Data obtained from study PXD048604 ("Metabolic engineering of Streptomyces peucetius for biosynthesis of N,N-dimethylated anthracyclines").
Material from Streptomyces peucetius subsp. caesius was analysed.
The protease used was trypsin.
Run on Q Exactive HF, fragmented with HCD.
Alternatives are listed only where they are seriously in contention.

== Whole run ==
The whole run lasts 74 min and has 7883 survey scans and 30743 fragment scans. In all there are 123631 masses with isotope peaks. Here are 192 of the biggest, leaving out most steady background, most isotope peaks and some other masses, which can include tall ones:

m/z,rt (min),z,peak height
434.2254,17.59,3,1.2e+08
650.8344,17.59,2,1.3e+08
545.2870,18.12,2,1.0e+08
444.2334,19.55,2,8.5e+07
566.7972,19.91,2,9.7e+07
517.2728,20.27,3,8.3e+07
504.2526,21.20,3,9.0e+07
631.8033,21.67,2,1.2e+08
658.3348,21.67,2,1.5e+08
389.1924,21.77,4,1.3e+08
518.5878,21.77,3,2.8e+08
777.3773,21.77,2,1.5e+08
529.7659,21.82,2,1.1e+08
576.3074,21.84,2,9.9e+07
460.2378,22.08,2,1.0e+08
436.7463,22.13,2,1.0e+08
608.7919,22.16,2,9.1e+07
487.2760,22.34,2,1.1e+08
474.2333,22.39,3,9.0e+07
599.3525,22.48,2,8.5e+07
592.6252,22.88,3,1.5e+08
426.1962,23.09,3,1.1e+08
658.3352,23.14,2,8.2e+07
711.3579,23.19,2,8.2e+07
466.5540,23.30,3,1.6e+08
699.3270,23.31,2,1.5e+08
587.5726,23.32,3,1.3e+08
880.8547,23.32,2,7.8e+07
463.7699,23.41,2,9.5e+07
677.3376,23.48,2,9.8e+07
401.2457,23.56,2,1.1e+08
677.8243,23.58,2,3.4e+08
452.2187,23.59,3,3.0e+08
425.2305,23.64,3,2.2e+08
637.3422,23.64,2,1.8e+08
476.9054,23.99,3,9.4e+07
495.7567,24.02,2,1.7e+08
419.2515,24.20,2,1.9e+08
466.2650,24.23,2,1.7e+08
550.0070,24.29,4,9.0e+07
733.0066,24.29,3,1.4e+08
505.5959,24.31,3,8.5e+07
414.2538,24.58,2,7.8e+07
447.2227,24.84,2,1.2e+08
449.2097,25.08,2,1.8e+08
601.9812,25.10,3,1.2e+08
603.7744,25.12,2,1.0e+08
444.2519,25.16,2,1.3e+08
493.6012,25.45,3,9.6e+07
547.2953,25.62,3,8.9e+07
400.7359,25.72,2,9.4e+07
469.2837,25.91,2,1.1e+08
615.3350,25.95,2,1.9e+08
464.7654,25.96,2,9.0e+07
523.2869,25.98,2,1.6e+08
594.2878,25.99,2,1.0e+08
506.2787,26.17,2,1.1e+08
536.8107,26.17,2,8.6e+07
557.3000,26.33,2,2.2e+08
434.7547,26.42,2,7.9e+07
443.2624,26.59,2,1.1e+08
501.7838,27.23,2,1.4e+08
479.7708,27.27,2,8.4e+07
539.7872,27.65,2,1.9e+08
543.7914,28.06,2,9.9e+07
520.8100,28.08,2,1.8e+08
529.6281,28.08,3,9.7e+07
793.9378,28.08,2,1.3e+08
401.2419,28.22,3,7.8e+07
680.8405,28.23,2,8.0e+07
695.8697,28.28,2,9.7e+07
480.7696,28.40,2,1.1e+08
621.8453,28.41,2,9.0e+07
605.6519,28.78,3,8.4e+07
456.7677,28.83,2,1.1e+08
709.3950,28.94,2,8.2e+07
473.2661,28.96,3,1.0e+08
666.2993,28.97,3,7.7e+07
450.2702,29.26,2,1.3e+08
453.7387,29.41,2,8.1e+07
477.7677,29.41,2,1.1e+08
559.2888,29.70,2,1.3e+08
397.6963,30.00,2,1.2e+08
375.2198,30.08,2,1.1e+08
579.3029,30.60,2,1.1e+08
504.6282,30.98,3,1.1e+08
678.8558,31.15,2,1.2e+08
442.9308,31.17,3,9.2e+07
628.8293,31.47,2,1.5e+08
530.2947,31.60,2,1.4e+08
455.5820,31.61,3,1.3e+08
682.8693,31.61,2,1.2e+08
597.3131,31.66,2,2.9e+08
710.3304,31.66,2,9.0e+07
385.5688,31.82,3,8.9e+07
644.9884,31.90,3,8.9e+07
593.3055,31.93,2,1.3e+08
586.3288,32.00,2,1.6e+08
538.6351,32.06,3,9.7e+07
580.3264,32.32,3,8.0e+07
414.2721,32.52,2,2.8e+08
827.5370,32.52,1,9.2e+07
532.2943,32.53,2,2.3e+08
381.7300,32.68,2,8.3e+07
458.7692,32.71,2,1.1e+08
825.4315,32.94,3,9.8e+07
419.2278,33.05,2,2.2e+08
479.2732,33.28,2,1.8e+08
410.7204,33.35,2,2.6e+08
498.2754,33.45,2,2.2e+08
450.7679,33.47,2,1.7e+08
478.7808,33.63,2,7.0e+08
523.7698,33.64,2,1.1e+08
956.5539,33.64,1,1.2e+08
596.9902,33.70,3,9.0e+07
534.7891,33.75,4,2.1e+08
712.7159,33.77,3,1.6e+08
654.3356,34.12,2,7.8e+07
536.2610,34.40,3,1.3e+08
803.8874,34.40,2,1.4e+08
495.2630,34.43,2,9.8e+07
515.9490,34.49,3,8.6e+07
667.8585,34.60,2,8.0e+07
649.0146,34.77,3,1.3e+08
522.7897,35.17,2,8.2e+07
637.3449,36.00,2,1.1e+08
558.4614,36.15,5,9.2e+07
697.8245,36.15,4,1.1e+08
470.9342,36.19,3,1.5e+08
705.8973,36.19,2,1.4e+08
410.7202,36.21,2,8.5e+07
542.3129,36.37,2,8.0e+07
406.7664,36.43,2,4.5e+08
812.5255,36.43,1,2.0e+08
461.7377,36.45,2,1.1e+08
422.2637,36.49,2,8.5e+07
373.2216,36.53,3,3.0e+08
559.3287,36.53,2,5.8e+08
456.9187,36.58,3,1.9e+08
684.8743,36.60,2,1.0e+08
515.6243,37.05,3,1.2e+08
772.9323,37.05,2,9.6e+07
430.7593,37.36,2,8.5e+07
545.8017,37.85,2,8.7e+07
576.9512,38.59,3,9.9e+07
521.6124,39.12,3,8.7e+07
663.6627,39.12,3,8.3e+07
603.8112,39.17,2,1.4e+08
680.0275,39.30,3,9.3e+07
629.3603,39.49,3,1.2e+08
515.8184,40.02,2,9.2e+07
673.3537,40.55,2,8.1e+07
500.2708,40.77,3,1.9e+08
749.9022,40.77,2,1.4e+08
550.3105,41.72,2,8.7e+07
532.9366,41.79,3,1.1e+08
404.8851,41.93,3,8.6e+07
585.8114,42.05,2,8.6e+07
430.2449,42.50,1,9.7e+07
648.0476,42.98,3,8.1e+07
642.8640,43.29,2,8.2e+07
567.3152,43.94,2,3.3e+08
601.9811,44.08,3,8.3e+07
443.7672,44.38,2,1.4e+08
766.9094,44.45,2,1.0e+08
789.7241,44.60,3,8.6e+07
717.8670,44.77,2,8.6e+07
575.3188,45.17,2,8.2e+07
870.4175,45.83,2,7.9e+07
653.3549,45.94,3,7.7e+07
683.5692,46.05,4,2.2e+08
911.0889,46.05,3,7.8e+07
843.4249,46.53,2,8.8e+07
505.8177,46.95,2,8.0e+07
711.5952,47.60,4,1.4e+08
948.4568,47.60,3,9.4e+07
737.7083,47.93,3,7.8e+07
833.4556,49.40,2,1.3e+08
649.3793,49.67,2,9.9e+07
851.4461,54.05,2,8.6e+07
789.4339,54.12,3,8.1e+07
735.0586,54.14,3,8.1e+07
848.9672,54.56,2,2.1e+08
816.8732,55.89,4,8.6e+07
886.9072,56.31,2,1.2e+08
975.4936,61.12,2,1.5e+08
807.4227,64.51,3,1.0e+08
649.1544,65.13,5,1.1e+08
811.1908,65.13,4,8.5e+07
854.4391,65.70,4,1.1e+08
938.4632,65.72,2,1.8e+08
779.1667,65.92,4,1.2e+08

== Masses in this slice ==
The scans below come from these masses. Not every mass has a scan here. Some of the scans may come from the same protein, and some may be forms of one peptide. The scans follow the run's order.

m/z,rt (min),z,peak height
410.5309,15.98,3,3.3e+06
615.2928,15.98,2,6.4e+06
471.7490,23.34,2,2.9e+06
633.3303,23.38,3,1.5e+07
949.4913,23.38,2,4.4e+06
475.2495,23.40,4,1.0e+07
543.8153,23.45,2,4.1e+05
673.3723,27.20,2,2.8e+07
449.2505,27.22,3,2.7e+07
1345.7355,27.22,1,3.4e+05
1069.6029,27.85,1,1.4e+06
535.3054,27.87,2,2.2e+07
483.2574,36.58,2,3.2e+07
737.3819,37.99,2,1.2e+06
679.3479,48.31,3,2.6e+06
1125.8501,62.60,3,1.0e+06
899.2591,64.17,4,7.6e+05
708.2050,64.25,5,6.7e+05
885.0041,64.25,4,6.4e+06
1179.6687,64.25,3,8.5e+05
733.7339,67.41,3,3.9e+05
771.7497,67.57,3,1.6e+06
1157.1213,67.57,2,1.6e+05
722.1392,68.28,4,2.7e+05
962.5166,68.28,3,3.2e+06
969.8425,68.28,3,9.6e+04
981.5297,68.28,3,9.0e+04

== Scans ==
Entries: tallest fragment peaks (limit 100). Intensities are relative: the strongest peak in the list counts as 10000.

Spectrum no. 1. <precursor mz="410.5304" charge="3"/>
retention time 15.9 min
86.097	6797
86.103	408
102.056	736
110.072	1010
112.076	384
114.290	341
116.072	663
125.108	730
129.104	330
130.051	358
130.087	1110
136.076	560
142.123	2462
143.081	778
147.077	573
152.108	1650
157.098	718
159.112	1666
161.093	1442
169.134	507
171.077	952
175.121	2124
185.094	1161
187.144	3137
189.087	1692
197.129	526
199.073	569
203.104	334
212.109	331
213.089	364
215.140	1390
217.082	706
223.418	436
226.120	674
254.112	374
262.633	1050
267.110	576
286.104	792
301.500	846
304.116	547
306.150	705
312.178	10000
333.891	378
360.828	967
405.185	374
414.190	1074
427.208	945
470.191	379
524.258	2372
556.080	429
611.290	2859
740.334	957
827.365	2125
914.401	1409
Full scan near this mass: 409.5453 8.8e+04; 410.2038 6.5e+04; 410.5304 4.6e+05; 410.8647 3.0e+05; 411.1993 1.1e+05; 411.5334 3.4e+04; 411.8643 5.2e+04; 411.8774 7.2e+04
Assignment: LTTSSESPDHR
Probability: 0.99
Could also be: none in contention
Ions assigned:
- 312.18: y2
- 86.10: imm(L/I)
- 187.14: a2
- 611.29: y5
- 524.26: y4
- 827.37: y7
- 175.12: y1
- 189.09: internal-TS
- 161.09: internal-TS-CO
- 914.40: y8
- 215.14: b2
- 185.09: internal-SP
- 414.19: y7++
- 262.63: y4++
- 110.07: imm(H)
- 740.33: y6
- 171.08: internal-TS-H2O
- 427.21: y3
- 286.10: internal-SSE-H2O
- 102.06: imm(E)
- 157.10: internal-SP-CO
- 217.08: internal-SE
- 306.15: y5++
- 199.07: internal-SE-H2O
- 304.12: internal-SSE
- 197.13: b2-H2O
- 405.19: y7-H2O++
- 213.09: internal-PD
- 203.10: internal-TT

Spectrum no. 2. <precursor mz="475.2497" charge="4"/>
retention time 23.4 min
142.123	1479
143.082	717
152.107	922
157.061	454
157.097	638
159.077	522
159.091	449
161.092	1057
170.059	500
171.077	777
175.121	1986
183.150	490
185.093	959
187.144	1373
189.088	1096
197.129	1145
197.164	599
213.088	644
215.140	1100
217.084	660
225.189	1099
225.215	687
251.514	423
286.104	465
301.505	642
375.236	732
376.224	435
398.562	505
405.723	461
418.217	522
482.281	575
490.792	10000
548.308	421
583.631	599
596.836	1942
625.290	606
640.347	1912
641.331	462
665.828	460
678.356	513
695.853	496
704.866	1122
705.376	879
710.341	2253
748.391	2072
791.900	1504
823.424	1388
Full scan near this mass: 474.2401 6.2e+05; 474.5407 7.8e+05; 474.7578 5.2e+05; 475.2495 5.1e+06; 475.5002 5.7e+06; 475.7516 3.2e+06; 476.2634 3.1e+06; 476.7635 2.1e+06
Against scan 1, this peptide measures about 668.40 Da heavier. The peaks in common include that scan's b2 and y1. Moved by the same mass, divided by the ion's charge: that scan's y4++ to 596.84 (y10++ here), y5++ to 640.35 (y11++ here), y7++ to 748.39 (y13++ here).
Assignment: LTTSSESPDHRNVVTVR
Probability: 0.99
Could also be: none in contention
Ions assigned:
- 490.79: y8++
- 748.39: y13++
- 175.12: y1
- 596.84: y10++
- 640.35: y11++
- 791.90: y14++
- 187.14: a2
- 197.13: b2-H2O
- 704.87: y12++
- 215.14: b2
- 189.09: internal-TS
- 161.09: internal-TS-CO
- 185.09: internal-SP
- 171.08: internal-TS-H2O
- 375.24: y3
- 217.08: internal-SE
- 213.09: internal-PD
- 157.10: internal-SP-CO
- 482.28: y8-NH3++
- 695.85: y12-H2O++
- 548.31: y9++

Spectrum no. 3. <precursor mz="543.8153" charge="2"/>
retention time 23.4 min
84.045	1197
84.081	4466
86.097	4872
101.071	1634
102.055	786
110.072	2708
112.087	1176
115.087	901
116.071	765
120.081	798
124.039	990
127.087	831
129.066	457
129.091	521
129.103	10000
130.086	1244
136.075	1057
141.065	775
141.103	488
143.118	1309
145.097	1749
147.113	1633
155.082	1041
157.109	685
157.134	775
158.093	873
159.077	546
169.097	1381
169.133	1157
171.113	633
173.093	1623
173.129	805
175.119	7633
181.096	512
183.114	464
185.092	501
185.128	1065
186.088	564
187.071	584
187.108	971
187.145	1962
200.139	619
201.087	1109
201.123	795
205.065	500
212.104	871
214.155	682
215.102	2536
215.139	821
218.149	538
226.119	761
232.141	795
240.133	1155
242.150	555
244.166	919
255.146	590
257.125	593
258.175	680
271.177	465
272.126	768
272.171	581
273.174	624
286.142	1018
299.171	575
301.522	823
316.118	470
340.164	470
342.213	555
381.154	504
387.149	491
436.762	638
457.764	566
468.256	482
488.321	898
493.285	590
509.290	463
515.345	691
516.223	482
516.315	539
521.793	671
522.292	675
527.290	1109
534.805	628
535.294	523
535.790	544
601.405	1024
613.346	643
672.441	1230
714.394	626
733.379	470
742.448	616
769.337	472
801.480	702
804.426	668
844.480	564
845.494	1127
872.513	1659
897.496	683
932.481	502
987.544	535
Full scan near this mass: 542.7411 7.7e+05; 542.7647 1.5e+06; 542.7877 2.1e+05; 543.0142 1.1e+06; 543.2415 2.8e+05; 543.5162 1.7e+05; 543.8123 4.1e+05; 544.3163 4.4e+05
Assignment: VDAEAIAAAKK
Probability: 0.98
Could also be: none in contention
Ions assigned:
- 129.10: y1-H2O
- 86.10: imm(L/I)
- 84.08: imm(K-NH3)
- 215.10: b2
- 872.51: y9
- 147.11: y1
- 130.09: y1-NH3
- 672.44: y7
- 84.05: imm(E-H2O)
- 601.41: y6
- 286.14: b3
- 187.11: a2
- 488.32: y5
- 102.06: imm(E)
- 801.48: y8
- 436.76: y9++
- 534.81: precursor-H2O++
- 535.79: precursor-NH3++ isotope
- 987.54: y10
- 535.29: precursor-NH3++

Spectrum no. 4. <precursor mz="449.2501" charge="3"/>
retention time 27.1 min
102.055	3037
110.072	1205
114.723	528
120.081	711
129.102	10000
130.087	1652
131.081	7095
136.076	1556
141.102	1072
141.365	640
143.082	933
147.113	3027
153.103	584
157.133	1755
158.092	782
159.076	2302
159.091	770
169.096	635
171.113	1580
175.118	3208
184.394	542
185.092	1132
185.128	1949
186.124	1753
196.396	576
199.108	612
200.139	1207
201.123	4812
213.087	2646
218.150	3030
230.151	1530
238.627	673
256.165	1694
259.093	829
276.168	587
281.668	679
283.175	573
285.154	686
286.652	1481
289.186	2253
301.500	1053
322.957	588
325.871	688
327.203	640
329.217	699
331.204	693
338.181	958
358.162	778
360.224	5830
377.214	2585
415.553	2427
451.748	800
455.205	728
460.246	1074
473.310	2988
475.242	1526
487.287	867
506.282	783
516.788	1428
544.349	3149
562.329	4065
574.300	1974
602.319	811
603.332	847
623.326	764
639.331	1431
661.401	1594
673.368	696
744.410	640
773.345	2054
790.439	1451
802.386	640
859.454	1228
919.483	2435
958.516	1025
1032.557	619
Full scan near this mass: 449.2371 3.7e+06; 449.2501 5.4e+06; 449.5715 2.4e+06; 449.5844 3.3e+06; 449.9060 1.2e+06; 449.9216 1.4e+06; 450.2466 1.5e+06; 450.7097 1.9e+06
Assignment: SATKVDAEAIAAAK
Probability: 0.99
Could also be: none in contention
Ions assigned:
- 129.10: y1-H2O
- 131.08: a2
- 360.22: y4
- 201.12: y2-NH3
- 544.35: y6
- 102.06: imm(E)
- 218.15: y2
- 147.11: y1
- 473.31: y5
- 159.08: b2
- 289.19: y3
- 256.17: internal-AIA
- 130.09: y1-NH3
- 859.45: y9
- 200.14: y2-H2O
- 958.52: y10
- 487.29: b5
- 602.32: b6
- 329.22: internal-TKV
- 673.37: precursor++
- 327.20: internal-AIAA
- 802.39: b8
Probably mixed in: TPDIEEVGKTTR (3+), giving y1 175.12, b2 199.11, y2 276.17, y3 377.21, y5 562.33, y6 661.40, y7 790.44, y8 919.48

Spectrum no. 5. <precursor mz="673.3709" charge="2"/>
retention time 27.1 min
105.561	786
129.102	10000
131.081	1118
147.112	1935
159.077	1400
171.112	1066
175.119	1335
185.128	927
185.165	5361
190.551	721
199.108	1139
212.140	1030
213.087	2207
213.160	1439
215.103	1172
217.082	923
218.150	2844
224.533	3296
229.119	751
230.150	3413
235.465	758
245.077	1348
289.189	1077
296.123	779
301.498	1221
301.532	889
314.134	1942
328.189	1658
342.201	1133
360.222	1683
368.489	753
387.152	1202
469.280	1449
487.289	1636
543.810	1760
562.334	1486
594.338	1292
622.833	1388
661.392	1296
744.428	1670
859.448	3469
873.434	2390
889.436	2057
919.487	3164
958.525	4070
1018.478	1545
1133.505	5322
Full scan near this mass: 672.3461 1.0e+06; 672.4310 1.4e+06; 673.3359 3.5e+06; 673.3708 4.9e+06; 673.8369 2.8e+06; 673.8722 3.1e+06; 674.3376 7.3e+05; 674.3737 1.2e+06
The same neutral mass as scan 4, at another charge and at about the same time. Recurring here: that scan's b2, b5, y1, y2, y3, y4, y9 and y10.
Assignment: SATKVDAEAIAAAK
Probability: 0.99
Could also be: none in contention
Ions assigned:
- 129.10: y1-H2O
- 958.53: y10
- 859.45: y9
- 218.15: y2
- 873.43: b9
- 147.11: y1
- 543.81: y11++
- 360.22: y4
- 744.43: y8
- 328.19: y7-H2O++
- 487.29: b5
- 469.28: b5-H2O
- 159.08: b2
- 594.34: y12++
- 387.15: internal-DAEA
- 131.08: a2
- 289.19: y3

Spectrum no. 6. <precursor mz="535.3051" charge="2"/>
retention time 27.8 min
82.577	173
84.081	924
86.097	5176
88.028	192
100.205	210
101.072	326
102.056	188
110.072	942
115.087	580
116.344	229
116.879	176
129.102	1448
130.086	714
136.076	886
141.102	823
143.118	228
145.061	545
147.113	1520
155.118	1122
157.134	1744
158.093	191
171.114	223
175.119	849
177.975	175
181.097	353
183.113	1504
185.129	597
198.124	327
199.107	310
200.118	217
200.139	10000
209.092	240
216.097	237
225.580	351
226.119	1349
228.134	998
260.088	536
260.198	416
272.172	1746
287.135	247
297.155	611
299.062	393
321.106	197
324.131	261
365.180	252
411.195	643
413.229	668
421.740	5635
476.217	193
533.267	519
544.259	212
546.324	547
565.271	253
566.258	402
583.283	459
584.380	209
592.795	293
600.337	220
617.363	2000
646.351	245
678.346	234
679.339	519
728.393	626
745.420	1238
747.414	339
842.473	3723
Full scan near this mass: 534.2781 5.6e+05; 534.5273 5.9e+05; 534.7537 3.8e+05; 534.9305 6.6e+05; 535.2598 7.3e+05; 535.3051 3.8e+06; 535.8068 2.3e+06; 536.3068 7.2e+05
Assignment: NIPQANTALK
Probability: 0.99
Could also be: none in contention
Ions assigned:
- 200.14: a2
- 421.74: y8++
- 86.10: imm(L/I)
- 842.47: y8
- 617.36: y6
- 157.13: internal-AL-CO
- 147.11: y1
- 129.10: y1-H2O
- 226.12: internal-PQ
- 745.42: y7
- 228.13: b2
- 84.08: imm(K-NH3)
- 130.09: y1-NH3
- 413.23: y8-NH3++
- 728.39: y7-NH3
- 297.16: internal-PQA
- 185.13: internal-AL
- 546.32: y5
- 583.28: internal-PQANTA
- 260.20: y2
- 198.12: internal-PQ-CO
- 101.07: imm(Q)
- 287.14: internal-ANT
- 216.10: internal-NT
- 600.34: y6-NH3

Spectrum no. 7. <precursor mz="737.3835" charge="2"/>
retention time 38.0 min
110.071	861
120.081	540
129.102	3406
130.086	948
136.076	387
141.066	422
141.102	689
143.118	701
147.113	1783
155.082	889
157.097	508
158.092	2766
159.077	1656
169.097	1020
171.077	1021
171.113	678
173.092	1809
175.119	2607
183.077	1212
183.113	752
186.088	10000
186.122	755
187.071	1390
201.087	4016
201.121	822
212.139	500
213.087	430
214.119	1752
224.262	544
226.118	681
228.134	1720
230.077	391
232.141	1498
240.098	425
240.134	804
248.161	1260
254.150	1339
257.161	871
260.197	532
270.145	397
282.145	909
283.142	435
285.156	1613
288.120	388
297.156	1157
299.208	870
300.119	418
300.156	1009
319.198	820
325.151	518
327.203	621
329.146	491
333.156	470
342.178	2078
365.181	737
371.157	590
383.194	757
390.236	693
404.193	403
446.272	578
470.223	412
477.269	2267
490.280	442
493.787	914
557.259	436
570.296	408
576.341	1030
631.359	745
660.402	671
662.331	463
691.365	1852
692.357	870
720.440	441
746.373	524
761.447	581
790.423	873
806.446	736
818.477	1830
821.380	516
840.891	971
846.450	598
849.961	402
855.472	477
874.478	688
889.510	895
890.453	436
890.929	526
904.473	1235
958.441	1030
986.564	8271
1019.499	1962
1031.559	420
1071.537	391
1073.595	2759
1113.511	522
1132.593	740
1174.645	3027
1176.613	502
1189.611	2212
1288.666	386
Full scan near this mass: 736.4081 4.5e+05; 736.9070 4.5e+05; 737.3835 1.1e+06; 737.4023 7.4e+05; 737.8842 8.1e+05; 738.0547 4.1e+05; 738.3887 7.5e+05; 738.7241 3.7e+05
Assignment: [Carbamidomethyl]-AGVGLDNVDVSAATK
Probability: 0.70
Could also be: another sequence or form 0.30
Ions assigned:
- 186.09: b2
- 129.10: y1-H2O
- 158.09: a2
- 477.27: y5
- 1189.61: y12
- 342.18: b4
- 1019.50: y10
- 691.37: y7
- 147.11: y1
- 214.12: internal-GVG
- 285.16: b3
- 248.16: y2
- 904.47: y9
- 576.34: y6
- 130.09: y1-NH3
- 790.42: y8
- 257.16: a3
- 319.20: y3
- 1132.59: y11
- 390.24: y4
- 327.20: internal-GVGL
- 329.15: internal-DNV
- 570.30: b6
- 1288.67: y13

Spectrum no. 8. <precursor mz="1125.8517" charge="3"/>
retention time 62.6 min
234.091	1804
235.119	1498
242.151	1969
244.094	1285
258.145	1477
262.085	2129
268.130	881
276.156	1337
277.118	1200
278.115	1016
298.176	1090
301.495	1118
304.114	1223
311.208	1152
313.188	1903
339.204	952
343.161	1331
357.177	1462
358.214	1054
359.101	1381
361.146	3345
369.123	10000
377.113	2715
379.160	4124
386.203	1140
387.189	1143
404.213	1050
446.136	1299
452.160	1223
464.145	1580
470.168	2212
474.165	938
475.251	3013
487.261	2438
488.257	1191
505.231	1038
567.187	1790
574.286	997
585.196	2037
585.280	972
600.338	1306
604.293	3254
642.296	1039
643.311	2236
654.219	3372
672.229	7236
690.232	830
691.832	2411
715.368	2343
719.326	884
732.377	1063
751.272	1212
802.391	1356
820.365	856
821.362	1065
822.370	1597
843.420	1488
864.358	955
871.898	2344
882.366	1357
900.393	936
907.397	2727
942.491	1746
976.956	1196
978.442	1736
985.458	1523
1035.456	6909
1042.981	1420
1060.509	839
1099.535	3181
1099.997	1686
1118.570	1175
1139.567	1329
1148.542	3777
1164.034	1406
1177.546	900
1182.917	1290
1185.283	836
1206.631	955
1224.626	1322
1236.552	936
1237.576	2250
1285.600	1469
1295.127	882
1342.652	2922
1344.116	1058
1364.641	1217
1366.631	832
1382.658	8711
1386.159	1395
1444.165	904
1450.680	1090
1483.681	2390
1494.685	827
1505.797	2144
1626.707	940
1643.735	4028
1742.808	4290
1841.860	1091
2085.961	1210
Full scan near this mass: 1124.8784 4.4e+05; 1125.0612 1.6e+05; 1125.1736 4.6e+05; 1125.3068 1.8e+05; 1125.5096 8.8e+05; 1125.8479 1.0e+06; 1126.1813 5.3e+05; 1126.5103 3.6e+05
Assignment: EPC[Carbamidomethyl]TDSPLFELDQVVC[Carbamidomethyl]TPHLGASTDEAQEK with an M+2 precursor
Probability: 0.99
Could also be: none in contention
Ions assigned:
- 369.12: b3-H2O
- 1382.66: y13
- 672.23: b6-H2O
- 1035.46: y10
- 1742.81: y16
- 1643.74: y15
- 1148.54: y11
- 604.29: y5
- 1099.54: y20++
- 475.25: y4
- 1342.65: y24++
- 907.40: y8
- 377.11: internal-C[Carbamidomethyl]TD
- 691.83: y13++
- 1483.68: y14
- 871.90: y16++
- 715.37: internal-PLFELD
- 1237.58: y22++
- 643.31: y12++
- 470.17: b4-H2O
- 262.09: internal-C[Carbamidomethyl]T
- 585.20: b5-H2O
- 242.15: internal-LGA
- 234.09: internal-C[Carbamidomethyl]T-CO
- 978.44: y9
- 822.37: y15++
- 464.15: internal-C[Carbamidomethyl]TDS
- 985.46: y18++
- 235.12: internal-PH
- 258.15: y2-H2O
- 1285.60: y12
- 357.18: internal-LDQ
- 1042.98: y19++
- 1164.03: y21++
- 1386.16: y25++
- 359.10: internal-C[Carbamidomethyl]TD-H2O
- 882.37: b8-H2O
- 276.16: y2
- 343.16: internal-DQV
- 600.34: internal-PLFEL
- 244.09: internal-DQ
- 304.11: internal-TDS
- 1364.64: y13-H2O
- 277.12: internal-FE
- 976.96: y18-NH3++
- 387.19: y3-NH3
- 386.20: y3-H2O
- 1841.86: y17
- 298.18: internal-SPL
- 821.36: y7 isotope
- 358.21: internal-PLF
- 404.21: y3
- 505.23: internal-FELD
- 1626.71: y15-NH3
- 474.17: internal-PC[Carbamidomethyl]TD
- 900.39: b8
- 719.33: y6
- 820.37: y7
- 690.23: b6

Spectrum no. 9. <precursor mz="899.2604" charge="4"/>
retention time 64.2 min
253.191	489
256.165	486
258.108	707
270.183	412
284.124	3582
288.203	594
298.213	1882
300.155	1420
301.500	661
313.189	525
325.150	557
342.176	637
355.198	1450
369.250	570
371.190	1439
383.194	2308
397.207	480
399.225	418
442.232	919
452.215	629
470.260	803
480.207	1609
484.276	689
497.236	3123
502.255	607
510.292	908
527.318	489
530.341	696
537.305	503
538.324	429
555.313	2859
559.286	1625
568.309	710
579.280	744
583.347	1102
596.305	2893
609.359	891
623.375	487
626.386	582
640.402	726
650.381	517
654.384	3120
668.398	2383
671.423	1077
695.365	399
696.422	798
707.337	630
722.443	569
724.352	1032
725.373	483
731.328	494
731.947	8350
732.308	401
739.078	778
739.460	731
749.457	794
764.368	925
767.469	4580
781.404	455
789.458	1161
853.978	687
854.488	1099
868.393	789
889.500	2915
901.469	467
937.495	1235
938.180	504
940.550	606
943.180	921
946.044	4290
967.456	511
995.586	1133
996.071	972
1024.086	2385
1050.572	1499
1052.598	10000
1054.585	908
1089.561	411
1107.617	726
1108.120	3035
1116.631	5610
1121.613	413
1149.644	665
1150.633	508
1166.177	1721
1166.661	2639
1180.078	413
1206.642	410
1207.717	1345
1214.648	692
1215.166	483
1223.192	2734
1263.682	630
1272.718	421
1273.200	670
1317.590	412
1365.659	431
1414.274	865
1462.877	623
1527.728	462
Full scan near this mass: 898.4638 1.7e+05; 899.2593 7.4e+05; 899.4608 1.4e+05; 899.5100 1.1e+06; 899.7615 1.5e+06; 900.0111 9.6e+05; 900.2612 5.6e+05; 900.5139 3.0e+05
Assignment: LALAGELVPDAVNVQGGVIAEDVRPGLPLAEK[Carbamidomethyl]LGR
Probability: 0.70
Could also be: another sequence or form 0.30
Ions assigned:
- 1052.60: y20++
- 731.95: y13++
- 1116.63: y21++
- 767.47: b8
- 946.04: y17++
- 284.12: internal-PDA
- 497.24: internal-PDAVN
- 1108.12: y21-NH3++
- 889.50: y16++
- 596.31: internal-PDAVNV
- 555.31: b6
- 1223.19: y23++
- 1024.09: y19++
- 668.40: b7
- 383.19: internal-VPDA
- 298.21: b3
- 1166.18: y22++
- 1050.57: b11
- 371.19: internal-LAGE
- 300.16: internal-GEL
- 1207.72: y11
- 789.46: y14++
- 995.59: y18++
- 943.18: y27+++
- 1414.27: y27++
- 749.46: b8-H2O
- 1107.62: y21-H2O++
- 640.40: a7
- 258.11: internal-AGE
- 530.34: y4
- 1214.65: y23-NH3++
- 853.98: y15++
- 1149.64: b12
- 342.18: internal-NVQ
- 1263.68: b13
- 1462.88: y13
- 940.55: y8
- 369.25: b4
- 313.19: internal-VNV
- 650.38: b7-H2O
- 537.31: b6-H2O
- 527.32: y9++
- 256.17: internal-ALA
- 1272.72: y24++
- 399.23: internal-GELV
- 1121.61: b33+++
- 270.18: internal-GVI

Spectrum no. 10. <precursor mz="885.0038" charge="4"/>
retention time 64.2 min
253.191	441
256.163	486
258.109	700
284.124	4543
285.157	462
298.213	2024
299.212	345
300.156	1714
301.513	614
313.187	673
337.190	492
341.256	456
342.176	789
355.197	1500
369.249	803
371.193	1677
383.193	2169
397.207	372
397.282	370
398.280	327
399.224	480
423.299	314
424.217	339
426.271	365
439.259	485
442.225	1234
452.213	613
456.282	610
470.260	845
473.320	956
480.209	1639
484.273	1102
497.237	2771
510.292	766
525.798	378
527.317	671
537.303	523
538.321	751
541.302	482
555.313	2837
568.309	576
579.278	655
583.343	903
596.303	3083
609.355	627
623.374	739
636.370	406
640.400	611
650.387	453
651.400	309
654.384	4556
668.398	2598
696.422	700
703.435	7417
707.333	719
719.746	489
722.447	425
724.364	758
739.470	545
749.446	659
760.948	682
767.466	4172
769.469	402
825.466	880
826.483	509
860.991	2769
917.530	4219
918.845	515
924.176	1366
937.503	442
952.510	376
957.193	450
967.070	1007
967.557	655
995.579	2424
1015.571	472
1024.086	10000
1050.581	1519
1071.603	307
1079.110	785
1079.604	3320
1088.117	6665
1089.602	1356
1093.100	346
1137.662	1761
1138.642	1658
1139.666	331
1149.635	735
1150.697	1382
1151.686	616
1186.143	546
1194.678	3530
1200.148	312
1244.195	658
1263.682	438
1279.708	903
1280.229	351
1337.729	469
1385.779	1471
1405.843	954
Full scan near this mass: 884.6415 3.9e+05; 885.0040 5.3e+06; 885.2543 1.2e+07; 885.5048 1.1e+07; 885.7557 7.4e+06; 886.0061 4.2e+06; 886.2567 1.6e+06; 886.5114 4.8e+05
Assignment: LALAGELVPDAVNVQGGVIAEDVRPGLPLAEKLGR
Probability: 0.99
Could also be: none in contention
Ions assigned:
- 1024.09: y20++
- 703.44: y13++
- 1088.12: y21++
- 284.12: internal-PDA
- 917.53: y17++
- 767.47: b8
- 1194.68: y23++
- 1079.60: y21-NH3++
- 596.30: internal-PDAVNV
- 555.31: b6
- 497.24: internal-PDAVN
- 860.99: y16++
- 668.40: b7
- 995.58: y19++
- 383.19: internal-VPDA
- 298.21: b3
- 1137.66: y22++
- 300.16: internal-GEL
- 371.19: internal-LAGE
- 1050.58: b11
- 1385.78: y27++
- 1150.70: y11
- 924.18: y27+++
- 967.07: y18++
- 473.32: y4
- 1405.84: y13
- 1279.71: y25++
- 825.47: y15++
- 369.25: b4
- 342.18: internal-NVQ
- 1079.11: y21-H2O++
- 1149.64: b12
- 258.11: internal-AGE
- 760.95: y14++
- 313.19: internal-VNV
- 527.32: y10++
- 749.45: b8-H2O
- 1244.20: y24++
- 640.40: a7
- 1186.14: y23-NH3++
- 739.47: a8
- 537.30: b6-H2O
- 256.16: internal-ALA
- 399.22: internal-GELV
- 1015.57: y20-NH3++
- 285.16: internal-AVN
- 341.26: a4
- 650.39: b7-H2O
- 957.19: y28+++
- 1263.68: b13
- 769.47: y7-NH3
- 426.27: b5

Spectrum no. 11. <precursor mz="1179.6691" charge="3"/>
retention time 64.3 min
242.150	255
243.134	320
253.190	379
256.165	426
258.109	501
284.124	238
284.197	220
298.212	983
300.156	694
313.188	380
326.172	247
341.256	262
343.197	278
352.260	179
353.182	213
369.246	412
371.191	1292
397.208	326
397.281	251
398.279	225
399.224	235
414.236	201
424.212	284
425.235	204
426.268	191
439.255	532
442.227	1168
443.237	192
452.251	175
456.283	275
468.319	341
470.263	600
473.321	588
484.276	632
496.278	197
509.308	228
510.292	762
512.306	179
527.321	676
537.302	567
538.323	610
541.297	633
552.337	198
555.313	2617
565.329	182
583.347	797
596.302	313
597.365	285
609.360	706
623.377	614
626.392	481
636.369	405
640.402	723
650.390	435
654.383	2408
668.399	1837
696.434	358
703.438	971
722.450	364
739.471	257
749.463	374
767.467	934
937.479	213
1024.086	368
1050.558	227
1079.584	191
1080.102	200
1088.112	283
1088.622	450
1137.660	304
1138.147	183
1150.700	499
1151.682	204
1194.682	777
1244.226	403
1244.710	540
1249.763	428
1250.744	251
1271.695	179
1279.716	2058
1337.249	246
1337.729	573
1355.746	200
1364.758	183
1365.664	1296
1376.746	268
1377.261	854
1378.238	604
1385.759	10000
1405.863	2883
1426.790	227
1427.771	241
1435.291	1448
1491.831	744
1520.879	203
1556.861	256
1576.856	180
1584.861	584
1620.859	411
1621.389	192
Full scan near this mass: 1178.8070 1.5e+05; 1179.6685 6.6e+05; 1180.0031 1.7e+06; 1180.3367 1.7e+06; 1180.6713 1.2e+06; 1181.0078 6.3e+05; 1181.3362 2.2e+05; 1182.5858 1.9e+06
The same neutral mass as scan 10, at another charge and at about the same time. The peaks in common include scan 10's y13, y13++, y20++, y21++, y22++, y23++, y25++ and y27++.
Assignment: LALAGELVPDAVNVQGGVIAEDVRPGLPLAEKLGR
Probability: 0.99
Could also be: none in contention
Ions assigned:
- 1385.76: y27++
- 1405.86: y13
- 555.31: b6
- 1279.72: y25++
- 668.40: b7
- 1435.29: y28++
- 371.19: internal-LAGE
- 298.21: b3
- 703.44: y13++
- 767.47: b8
- 1377.26: y27-NH3++
- 1194.68: y23++
- 1491.83: y29++
- 640.40: a7
- 300.16: internal-GEL
- 527.32: y10++
- 473.32: y4
- 1584.86: y31++
- 537.30: b6-H2O
- 439.26: internal-ELVP
- 258.11: internal-AGE
- 1150.70: y11
- 1088.62: y21++ isotope
- 650.39: b7-H2O
- 256.17: internal-ALA
- 369.25: b4
- 1244.23: y24++
- 313.19: internal-VNV
- 749.46: b8-H2O
- 1024.09: y20++
- 243.13: internal-EL
- 596.30: internal-PDAVNV
- 1137.66: y22++
- 1088.11: y21++
- 1376.75: y27-H2O++
- 341.26: a4
- 739.47: a8
- 242.15: internal-LAG
- 1337.25: y26++
- 284.12: internal-PDA
- 399.22: internal-GELV
- 1426.79: y28-NH3++
- 398.28: a5
- 284.20: internal-VIA
- 1520.88: y14
- 1079.58: y21-NH3++
- 426.27: b5

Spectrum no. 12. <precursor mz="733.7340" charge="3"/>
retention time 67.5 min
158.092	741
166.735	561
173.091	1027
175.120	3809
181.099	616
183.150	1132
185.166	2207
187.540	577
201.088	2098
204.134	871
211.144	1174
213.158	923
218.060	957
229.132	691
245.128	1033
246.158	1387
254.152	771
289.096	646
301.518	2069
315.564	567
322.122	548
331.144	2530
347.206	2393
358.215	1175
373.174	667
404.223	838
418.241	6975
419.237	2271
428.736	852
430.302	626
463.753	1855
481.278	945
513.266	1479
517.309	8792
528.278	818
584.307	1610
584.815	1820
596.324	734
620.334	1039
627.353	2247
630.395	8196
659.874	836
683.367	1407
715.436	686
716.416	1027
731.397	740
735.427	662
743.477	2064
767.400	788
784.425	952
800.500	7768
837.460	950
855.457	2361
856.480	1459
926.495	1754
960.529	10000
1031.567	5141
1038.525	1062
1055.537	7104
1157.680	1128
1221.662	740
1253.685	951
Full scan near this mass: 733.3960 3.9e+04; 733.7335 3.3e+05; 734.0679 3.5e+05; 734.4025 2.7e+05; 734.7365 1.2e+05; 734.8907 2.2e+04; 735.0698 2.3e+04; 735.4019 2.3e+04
Assignment: APTSNIVTAAELAC[Carbamidomethyl]GLLVATAR
Probability: 0.98
Could also be: none in contention
Ions assigned:
- 960.53: y9
- 517.31: y5
- 630.40: y6
- 800.50: y8
- 1055.54: b11
- 418.24: y4
- 1031.57: y10
- 175.12: y1
- 331.14: internal-C[Carbamidomethyl]GL
- 347.21: y3
- 855.46: b9
- 185.17: internal-IV-CO
- 201.09: internal-AE
- 743.48: y7
- 926.50: b10
- 584.31: b6
- 513.27: internal-PTSNI
- 856.48: y17-NH3++
- 683.37: b7
- 246.16: y2
- 173.09: internal-TA
- 218.06: internal-C[Carbamidomethyl]G
- 784.43: b8
- 213.16: internal-IV
- 767.40: b8-NH3
- 158.09: y1-NH3
- 229.13: y2-NH3
- 373.17: internal-TAAE
- 289.10: internal-AC[Carbamidomethyl]G

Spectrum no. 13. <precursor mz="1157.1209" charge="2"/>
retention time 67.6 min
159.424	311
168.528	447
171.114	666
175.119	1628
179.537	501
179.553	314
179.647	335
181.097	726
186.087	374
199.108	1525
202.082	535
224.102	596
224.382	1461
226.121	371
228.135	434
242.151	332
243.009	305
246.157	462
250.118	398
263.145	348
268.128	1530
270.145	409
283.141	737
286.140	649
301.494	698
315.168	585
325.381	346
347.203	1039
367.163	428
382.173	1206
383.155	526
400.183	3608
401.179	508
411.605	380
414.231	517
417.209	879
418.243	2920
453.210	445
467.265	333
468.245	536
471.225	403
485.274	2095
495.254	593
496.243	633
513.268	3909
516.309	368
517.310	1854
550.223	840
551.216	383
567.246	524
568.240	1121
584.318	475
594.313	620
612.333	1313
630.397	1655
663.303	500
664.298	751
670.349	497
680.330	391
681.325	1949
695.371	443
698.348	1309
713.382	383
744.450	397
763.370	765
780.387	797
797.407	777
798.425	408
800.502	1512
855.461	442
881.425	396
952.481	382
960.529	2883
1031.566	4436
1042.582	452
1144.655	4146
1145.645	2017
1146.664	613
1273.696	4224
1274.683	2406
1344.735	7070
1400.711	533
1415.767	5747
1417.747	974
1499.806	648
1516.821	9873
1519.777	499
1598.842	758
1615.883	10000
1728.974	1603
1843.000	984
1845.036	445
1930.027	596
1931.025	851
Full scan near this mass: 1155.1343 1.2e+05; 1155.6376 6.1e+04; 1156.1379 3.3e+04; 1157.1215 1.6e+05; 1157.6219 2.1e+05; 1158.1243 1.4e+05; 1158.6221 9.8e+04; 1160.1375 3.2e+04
Relative to scan 12, the neutral mass is about 114.05 Da heavier. Recurring here: that scan's y2, y3, y4, y5, y6, y8, y9 and y10. Shifted by that mass: that scan's b6 to 698.35 (b7 here), b7 to 797.41 (b8 here).
Assignment: NAPTSNIVTAAELAC[Carbamidomethyl]GLLVATAR
Probability: 0.99
Could also be: none in contention
Ions assigned:
- 1615.88: y16
- 1516.82: y15
- 1344.74: y13
- 1415.77: y14
- 1031.57: y10
- 1273.70: y12
- 1144.66: y11
- 513.27: internal-PTSNI
- 400.18: internal-PTSN
- 418.24: y4
- 960.53: y9
- 681.33: b7-NH3
- 517.31: y5
- 630.40: y6
- 175.12: y1
- 1728.97: y17
- 268.13: internal-PTS-H2O
- 199.11: internal-PT
- 800.50: y8
- 612.33: internal-PTSNIV
- 698.35: b7
- 568.24: b6-NH3
- 347.20: y3
- 1843.00: y18
- 1931.03: y19 isotope
- 780.39: b8-NH3
- 797.41: b8
- 1598.84: y16-NH3
- 283.14: b3
- 181.10: internal-PT-H2O
- 171.11: internal-GL
- 286.14: internal-PTS
- 1499.81: y15-NH3
- 1930.03: y19
- 315.17: internal-SNI
- 202.08: internal-SN
- 567.25: b6-H2O
- 670.35: a7
- 246.16: y2
- 453.21: b5-H2O
- 228.14: internal-NI
- 367.16: b4-NH3
- 270.15: internal-APT
- 471.23: b5
- 680.33: b7-H2O
- 952.48: b10-NH3
- 186.09: b2

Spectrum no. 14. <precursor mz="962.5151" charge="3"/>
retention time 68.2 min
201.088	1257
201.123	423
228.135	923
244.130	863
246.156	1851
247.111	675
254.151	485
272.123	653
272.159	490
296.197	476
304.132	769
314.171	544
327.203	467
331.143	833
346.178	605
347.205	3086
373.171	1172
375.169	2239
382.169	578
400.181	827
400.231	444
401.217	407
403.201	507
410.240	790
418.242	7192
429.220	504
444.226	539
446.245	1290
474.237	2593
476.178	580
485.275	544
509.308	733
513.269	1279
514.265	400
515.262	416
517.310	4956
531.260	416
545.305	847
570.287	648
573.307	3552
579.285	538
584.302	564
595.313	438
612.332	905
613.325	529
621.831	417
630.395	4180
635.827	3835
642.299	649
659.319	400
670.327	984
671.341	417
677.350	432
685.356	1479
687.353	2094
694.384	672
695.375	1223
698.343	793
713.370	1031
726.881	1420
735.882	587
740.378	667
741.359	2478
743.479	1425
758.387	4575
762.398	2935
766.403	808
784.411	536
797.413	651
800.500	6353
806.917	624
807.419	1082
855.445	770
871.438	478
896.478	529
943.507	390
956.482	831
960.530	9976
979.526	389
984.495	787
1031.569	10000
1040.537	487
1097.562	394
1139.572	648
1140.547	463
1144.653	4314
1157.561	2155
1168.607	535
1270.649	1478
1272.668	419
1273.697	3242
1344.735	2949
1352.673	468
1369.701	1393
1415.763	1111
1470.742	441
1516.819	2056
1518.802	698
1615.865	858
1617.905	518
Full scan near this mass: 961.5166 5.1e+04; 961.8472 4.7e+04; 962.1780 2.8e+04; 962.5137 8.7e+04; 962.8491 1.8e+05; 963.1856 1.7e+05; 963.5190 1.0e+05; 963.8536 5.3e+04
Against scan 13, the neutral mass is about 572.30 Da heavier. Shared peaks include scan 13's y8, y9, y10, y11, y12, y13, y14 and y15. Moved by the same mass: that scan's b2 to 758.39 (b8 here), b3 to 855.45 (b9 here), b7 to 1270.65 (b13 here).
Assignment: AGVM[Oxidation]VVNAPTSNIVTAAELAC[Carbamidomethyl]GLLVATAR
Probability: 0.99
Could also be: none in contention
Ions assigned:
- 1031.57: y10
- 960.53: y9
- 418.24: y4
- 800.50: y8
- 517.31: y5
- 758.39: b8
- 1144.65: y11
- 630.40: y6
- 573.31: b6
- 1273.70: y12
- 347.21: y3
- 1344.74: y13
- 474.24: b5
- 741.36: b8-NH3
- 375.17: b4
- 1157.56: b12
- 687.35: b7
- 1516.82: y15
- 246.16: y2
- 1270.65: b13
- 743.48: y7
- 446.25: a5
- 513.27: internal-PTSNI
- 201.09: internal-AE
- 373.17: internal-TAAE
- 1415.76: y14
- 670.33: b7-NH3
- 228.14: b3
- 612.33: internal-PTSNIV
- 244.13: internal-TAA
- 331.14: internal-C[Carbamidomethyl]GL
- 956.48: b10
- 400.18: internal-PTSN
- 410.24: b5-CH4SO
- 855.45: b9
- 304.13: internal-GVM[Oxidation]
- 509.31: b6-CH4SO
- 247.11: internal-VM[Oxidation]
- 694.38: b8-CH4SO
- 740.38: b8-H2O
- 272.12: internal-AAE
- 346.18: internal-VM[Oxidation]V
- 314.17: internal-AEL
- 444.23: internal-C[Carbamidomethyl]GLL
- 403.20: internal-GVM[Oxidation]V
- 272.16: internal-VTA
- 254.15: internal-VTA-H2O
- 327.20: internal-NIV
- 1140.55: b12-NH3
- 400.23: y4-H2O
- 201.12: internal-VT
- 401.22: y4-NH3
- 943.51: y9-NH3
- 979.53: b11-CH4SO

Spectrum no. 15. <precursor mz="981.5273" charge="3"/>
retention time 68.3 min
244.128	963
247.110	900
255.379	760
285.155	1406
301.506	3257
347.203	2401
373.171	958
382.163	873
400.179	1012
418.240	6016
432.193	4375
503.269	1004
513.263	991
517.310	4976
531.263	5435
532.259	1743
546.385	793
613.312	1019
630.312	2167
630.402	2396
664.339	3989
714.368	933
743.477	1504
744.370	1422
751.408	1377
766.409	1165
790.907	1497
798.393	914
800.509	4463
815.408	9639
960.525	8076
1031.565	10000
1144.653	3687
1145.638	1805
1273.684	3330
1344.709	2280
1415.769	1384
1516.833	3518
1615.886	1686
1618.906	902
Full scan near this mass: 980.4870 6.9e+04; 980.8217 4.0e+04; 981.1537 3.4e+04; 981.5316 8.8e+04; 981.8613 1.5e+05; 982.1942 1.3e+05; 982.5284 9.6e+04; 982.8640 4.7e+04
Assignment: [Carbamidomethyl]-AGVM[Oxidation]VVNAPTSNIVTAAELAC[Carbamidomethyl]GLLVATAR
Probability: 0.35
Could also be: another sequence or form 0.65
Ions assigned:
- 1031.57: y10
- 815.41: b8
- 960.53: y9
- 418.24: y4
- 531.26: b5
- 517.31: y5
- 800.51: y8
- 432.19: b4
- 1144.65: y11
- 1516.83: y15
- 1273.68: y12
- 347.20: y3
- 630.40: y6
- 1344.71: y13
- 1615.89: y16
- 743.48: y7
- 744.37: b7
- 285.16: b3
- 1415.77: y14
- 751.41: b8-CH4SO
- 503.27: a5
- 513.26: internal-PTSNI
- 244.13: internal-TAA
- 373.17: internal-TAAE
- 798.39: b8-NH3
- 247.11: internal-VM[Oxidation]

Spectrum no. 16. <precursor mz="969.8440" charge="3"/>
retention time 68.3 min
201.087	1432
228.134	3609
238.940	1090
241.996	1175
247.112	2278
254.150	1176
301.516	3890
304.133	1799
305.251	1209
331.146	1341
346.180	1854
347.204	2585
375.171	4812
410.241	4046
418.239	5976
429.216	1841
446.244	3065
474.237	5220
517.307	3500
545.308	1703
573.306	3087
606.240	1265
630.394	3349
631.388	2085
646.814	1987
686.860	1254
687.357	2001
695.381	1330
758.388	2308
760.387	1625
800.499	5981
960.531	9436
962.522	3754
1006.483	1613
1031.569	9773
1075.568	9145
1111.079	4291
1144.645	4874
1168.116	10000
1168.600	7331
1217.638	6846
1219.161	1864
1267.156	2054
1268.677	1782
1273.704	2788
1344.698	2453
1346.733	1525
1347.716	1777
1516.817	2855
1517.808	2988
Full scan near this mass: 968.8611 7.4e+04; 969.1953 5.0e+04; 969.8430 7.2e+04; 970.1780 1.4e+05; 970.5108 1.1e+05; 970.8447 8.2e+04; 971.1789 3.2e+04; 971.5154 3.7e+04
Assignment: no reliable match

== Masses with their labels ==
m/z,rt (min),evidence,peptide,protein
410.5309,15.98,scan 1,LTTSSESPDHR,serA
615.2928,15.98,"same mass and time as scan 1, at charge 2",LTTSSESPDHR,serA
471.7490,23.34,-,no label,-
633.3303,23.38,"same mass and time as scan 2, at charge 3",LTTSSESPDHRNVVTVR,serA
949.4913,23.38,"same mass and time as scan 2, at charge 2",LTTSSESPDHRNVVTVR,serA
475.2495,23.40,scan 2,LTTSSESPDHRNVVTVR,serA
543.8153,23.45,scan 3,VDAEAIAAAKK,serA
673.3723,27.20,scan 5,SATKVDAEAIAAAK,serA
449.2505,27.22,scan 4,SATKVDAEAIAAAK,serA
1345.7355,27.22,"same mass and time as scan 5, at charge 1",SATKVDAEAIAAAK,serA
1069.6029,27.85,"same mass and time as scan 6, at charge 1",NIPQANTALK,serA
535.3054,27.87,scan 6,NIPQANTALK,serA
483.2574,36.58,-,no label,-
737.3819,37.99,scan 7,[Carbamidomethyl]-AGVGLDNVDVSAATK (uncertain),"serA, if the peptide is right"
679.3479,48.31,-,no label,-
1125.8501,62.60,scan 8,EPC[Carbamidomethyl]TDSPLFELDQVVC[Carbamidomethyl]TPHLGASTDEAQEK with an M+2 precursor,serA
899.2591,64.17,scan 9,LALAGELVPDAVNVQGGVIAEDVRPGLPLAEK[Carbamidomethyl]LGR (uncertain),"serA, if the peptide is right"
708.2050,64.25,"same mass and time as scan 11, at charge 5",LALAGELVPDAVNVQGGVIAEDVRPGLPLAEKLGR,serA
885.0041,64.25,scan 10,LALAGELVPDAVNVQGGVIAEDVRPGLPLAEKLGR,serA
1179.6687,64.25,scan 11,LALAGELVPDAVNVQGGVIAEDVRPGLPLAEKLGR,serA
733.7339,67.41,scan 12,APTSNIVTAAELAC[Carbamidomethyl]GLLVATAR,serA
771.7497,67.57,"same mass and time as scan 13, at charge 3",NAPTSNIVTAAELAC[Carbamidomethyl]GLLVATAR,serA
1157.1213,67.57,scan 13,NAPTSNIVTAAELAC[Carbamidomethyl]GLLVATAR,serA
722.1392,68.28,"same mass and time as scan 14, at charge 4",AGVM[Oxidation]VVNAPTSNIVTAAELAC[Carbamidomethyl]GLLVATAR,serA
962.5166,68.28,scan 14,AGVM[Oxidation]VVNAPTSNIVTAAELAC[Carbamidomethyl]GLLVATAR,serA
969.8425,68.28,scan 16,no label,-
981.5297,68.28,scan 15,[Carbamidomethyl]-AGVM[Oxidation]VVNAPTSNIVTAAELAC[Carbamidomethyl]GLLVATAR (only a guess),"serA, if the peptide is right"

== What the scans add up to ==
- Scans 1, 2, 3, 4, 5, 6, 8, 10, 11, 12, 13 and 14: 10 peptides of D-3-phosphoglycerate dehydrogenase (serA, A0ABY6IC59). These scans cover residues 52-66, 88-126, 262-291, 302-336 and 400-416 of its 530 residues. Scans 7, 9 and 15 may belong here too.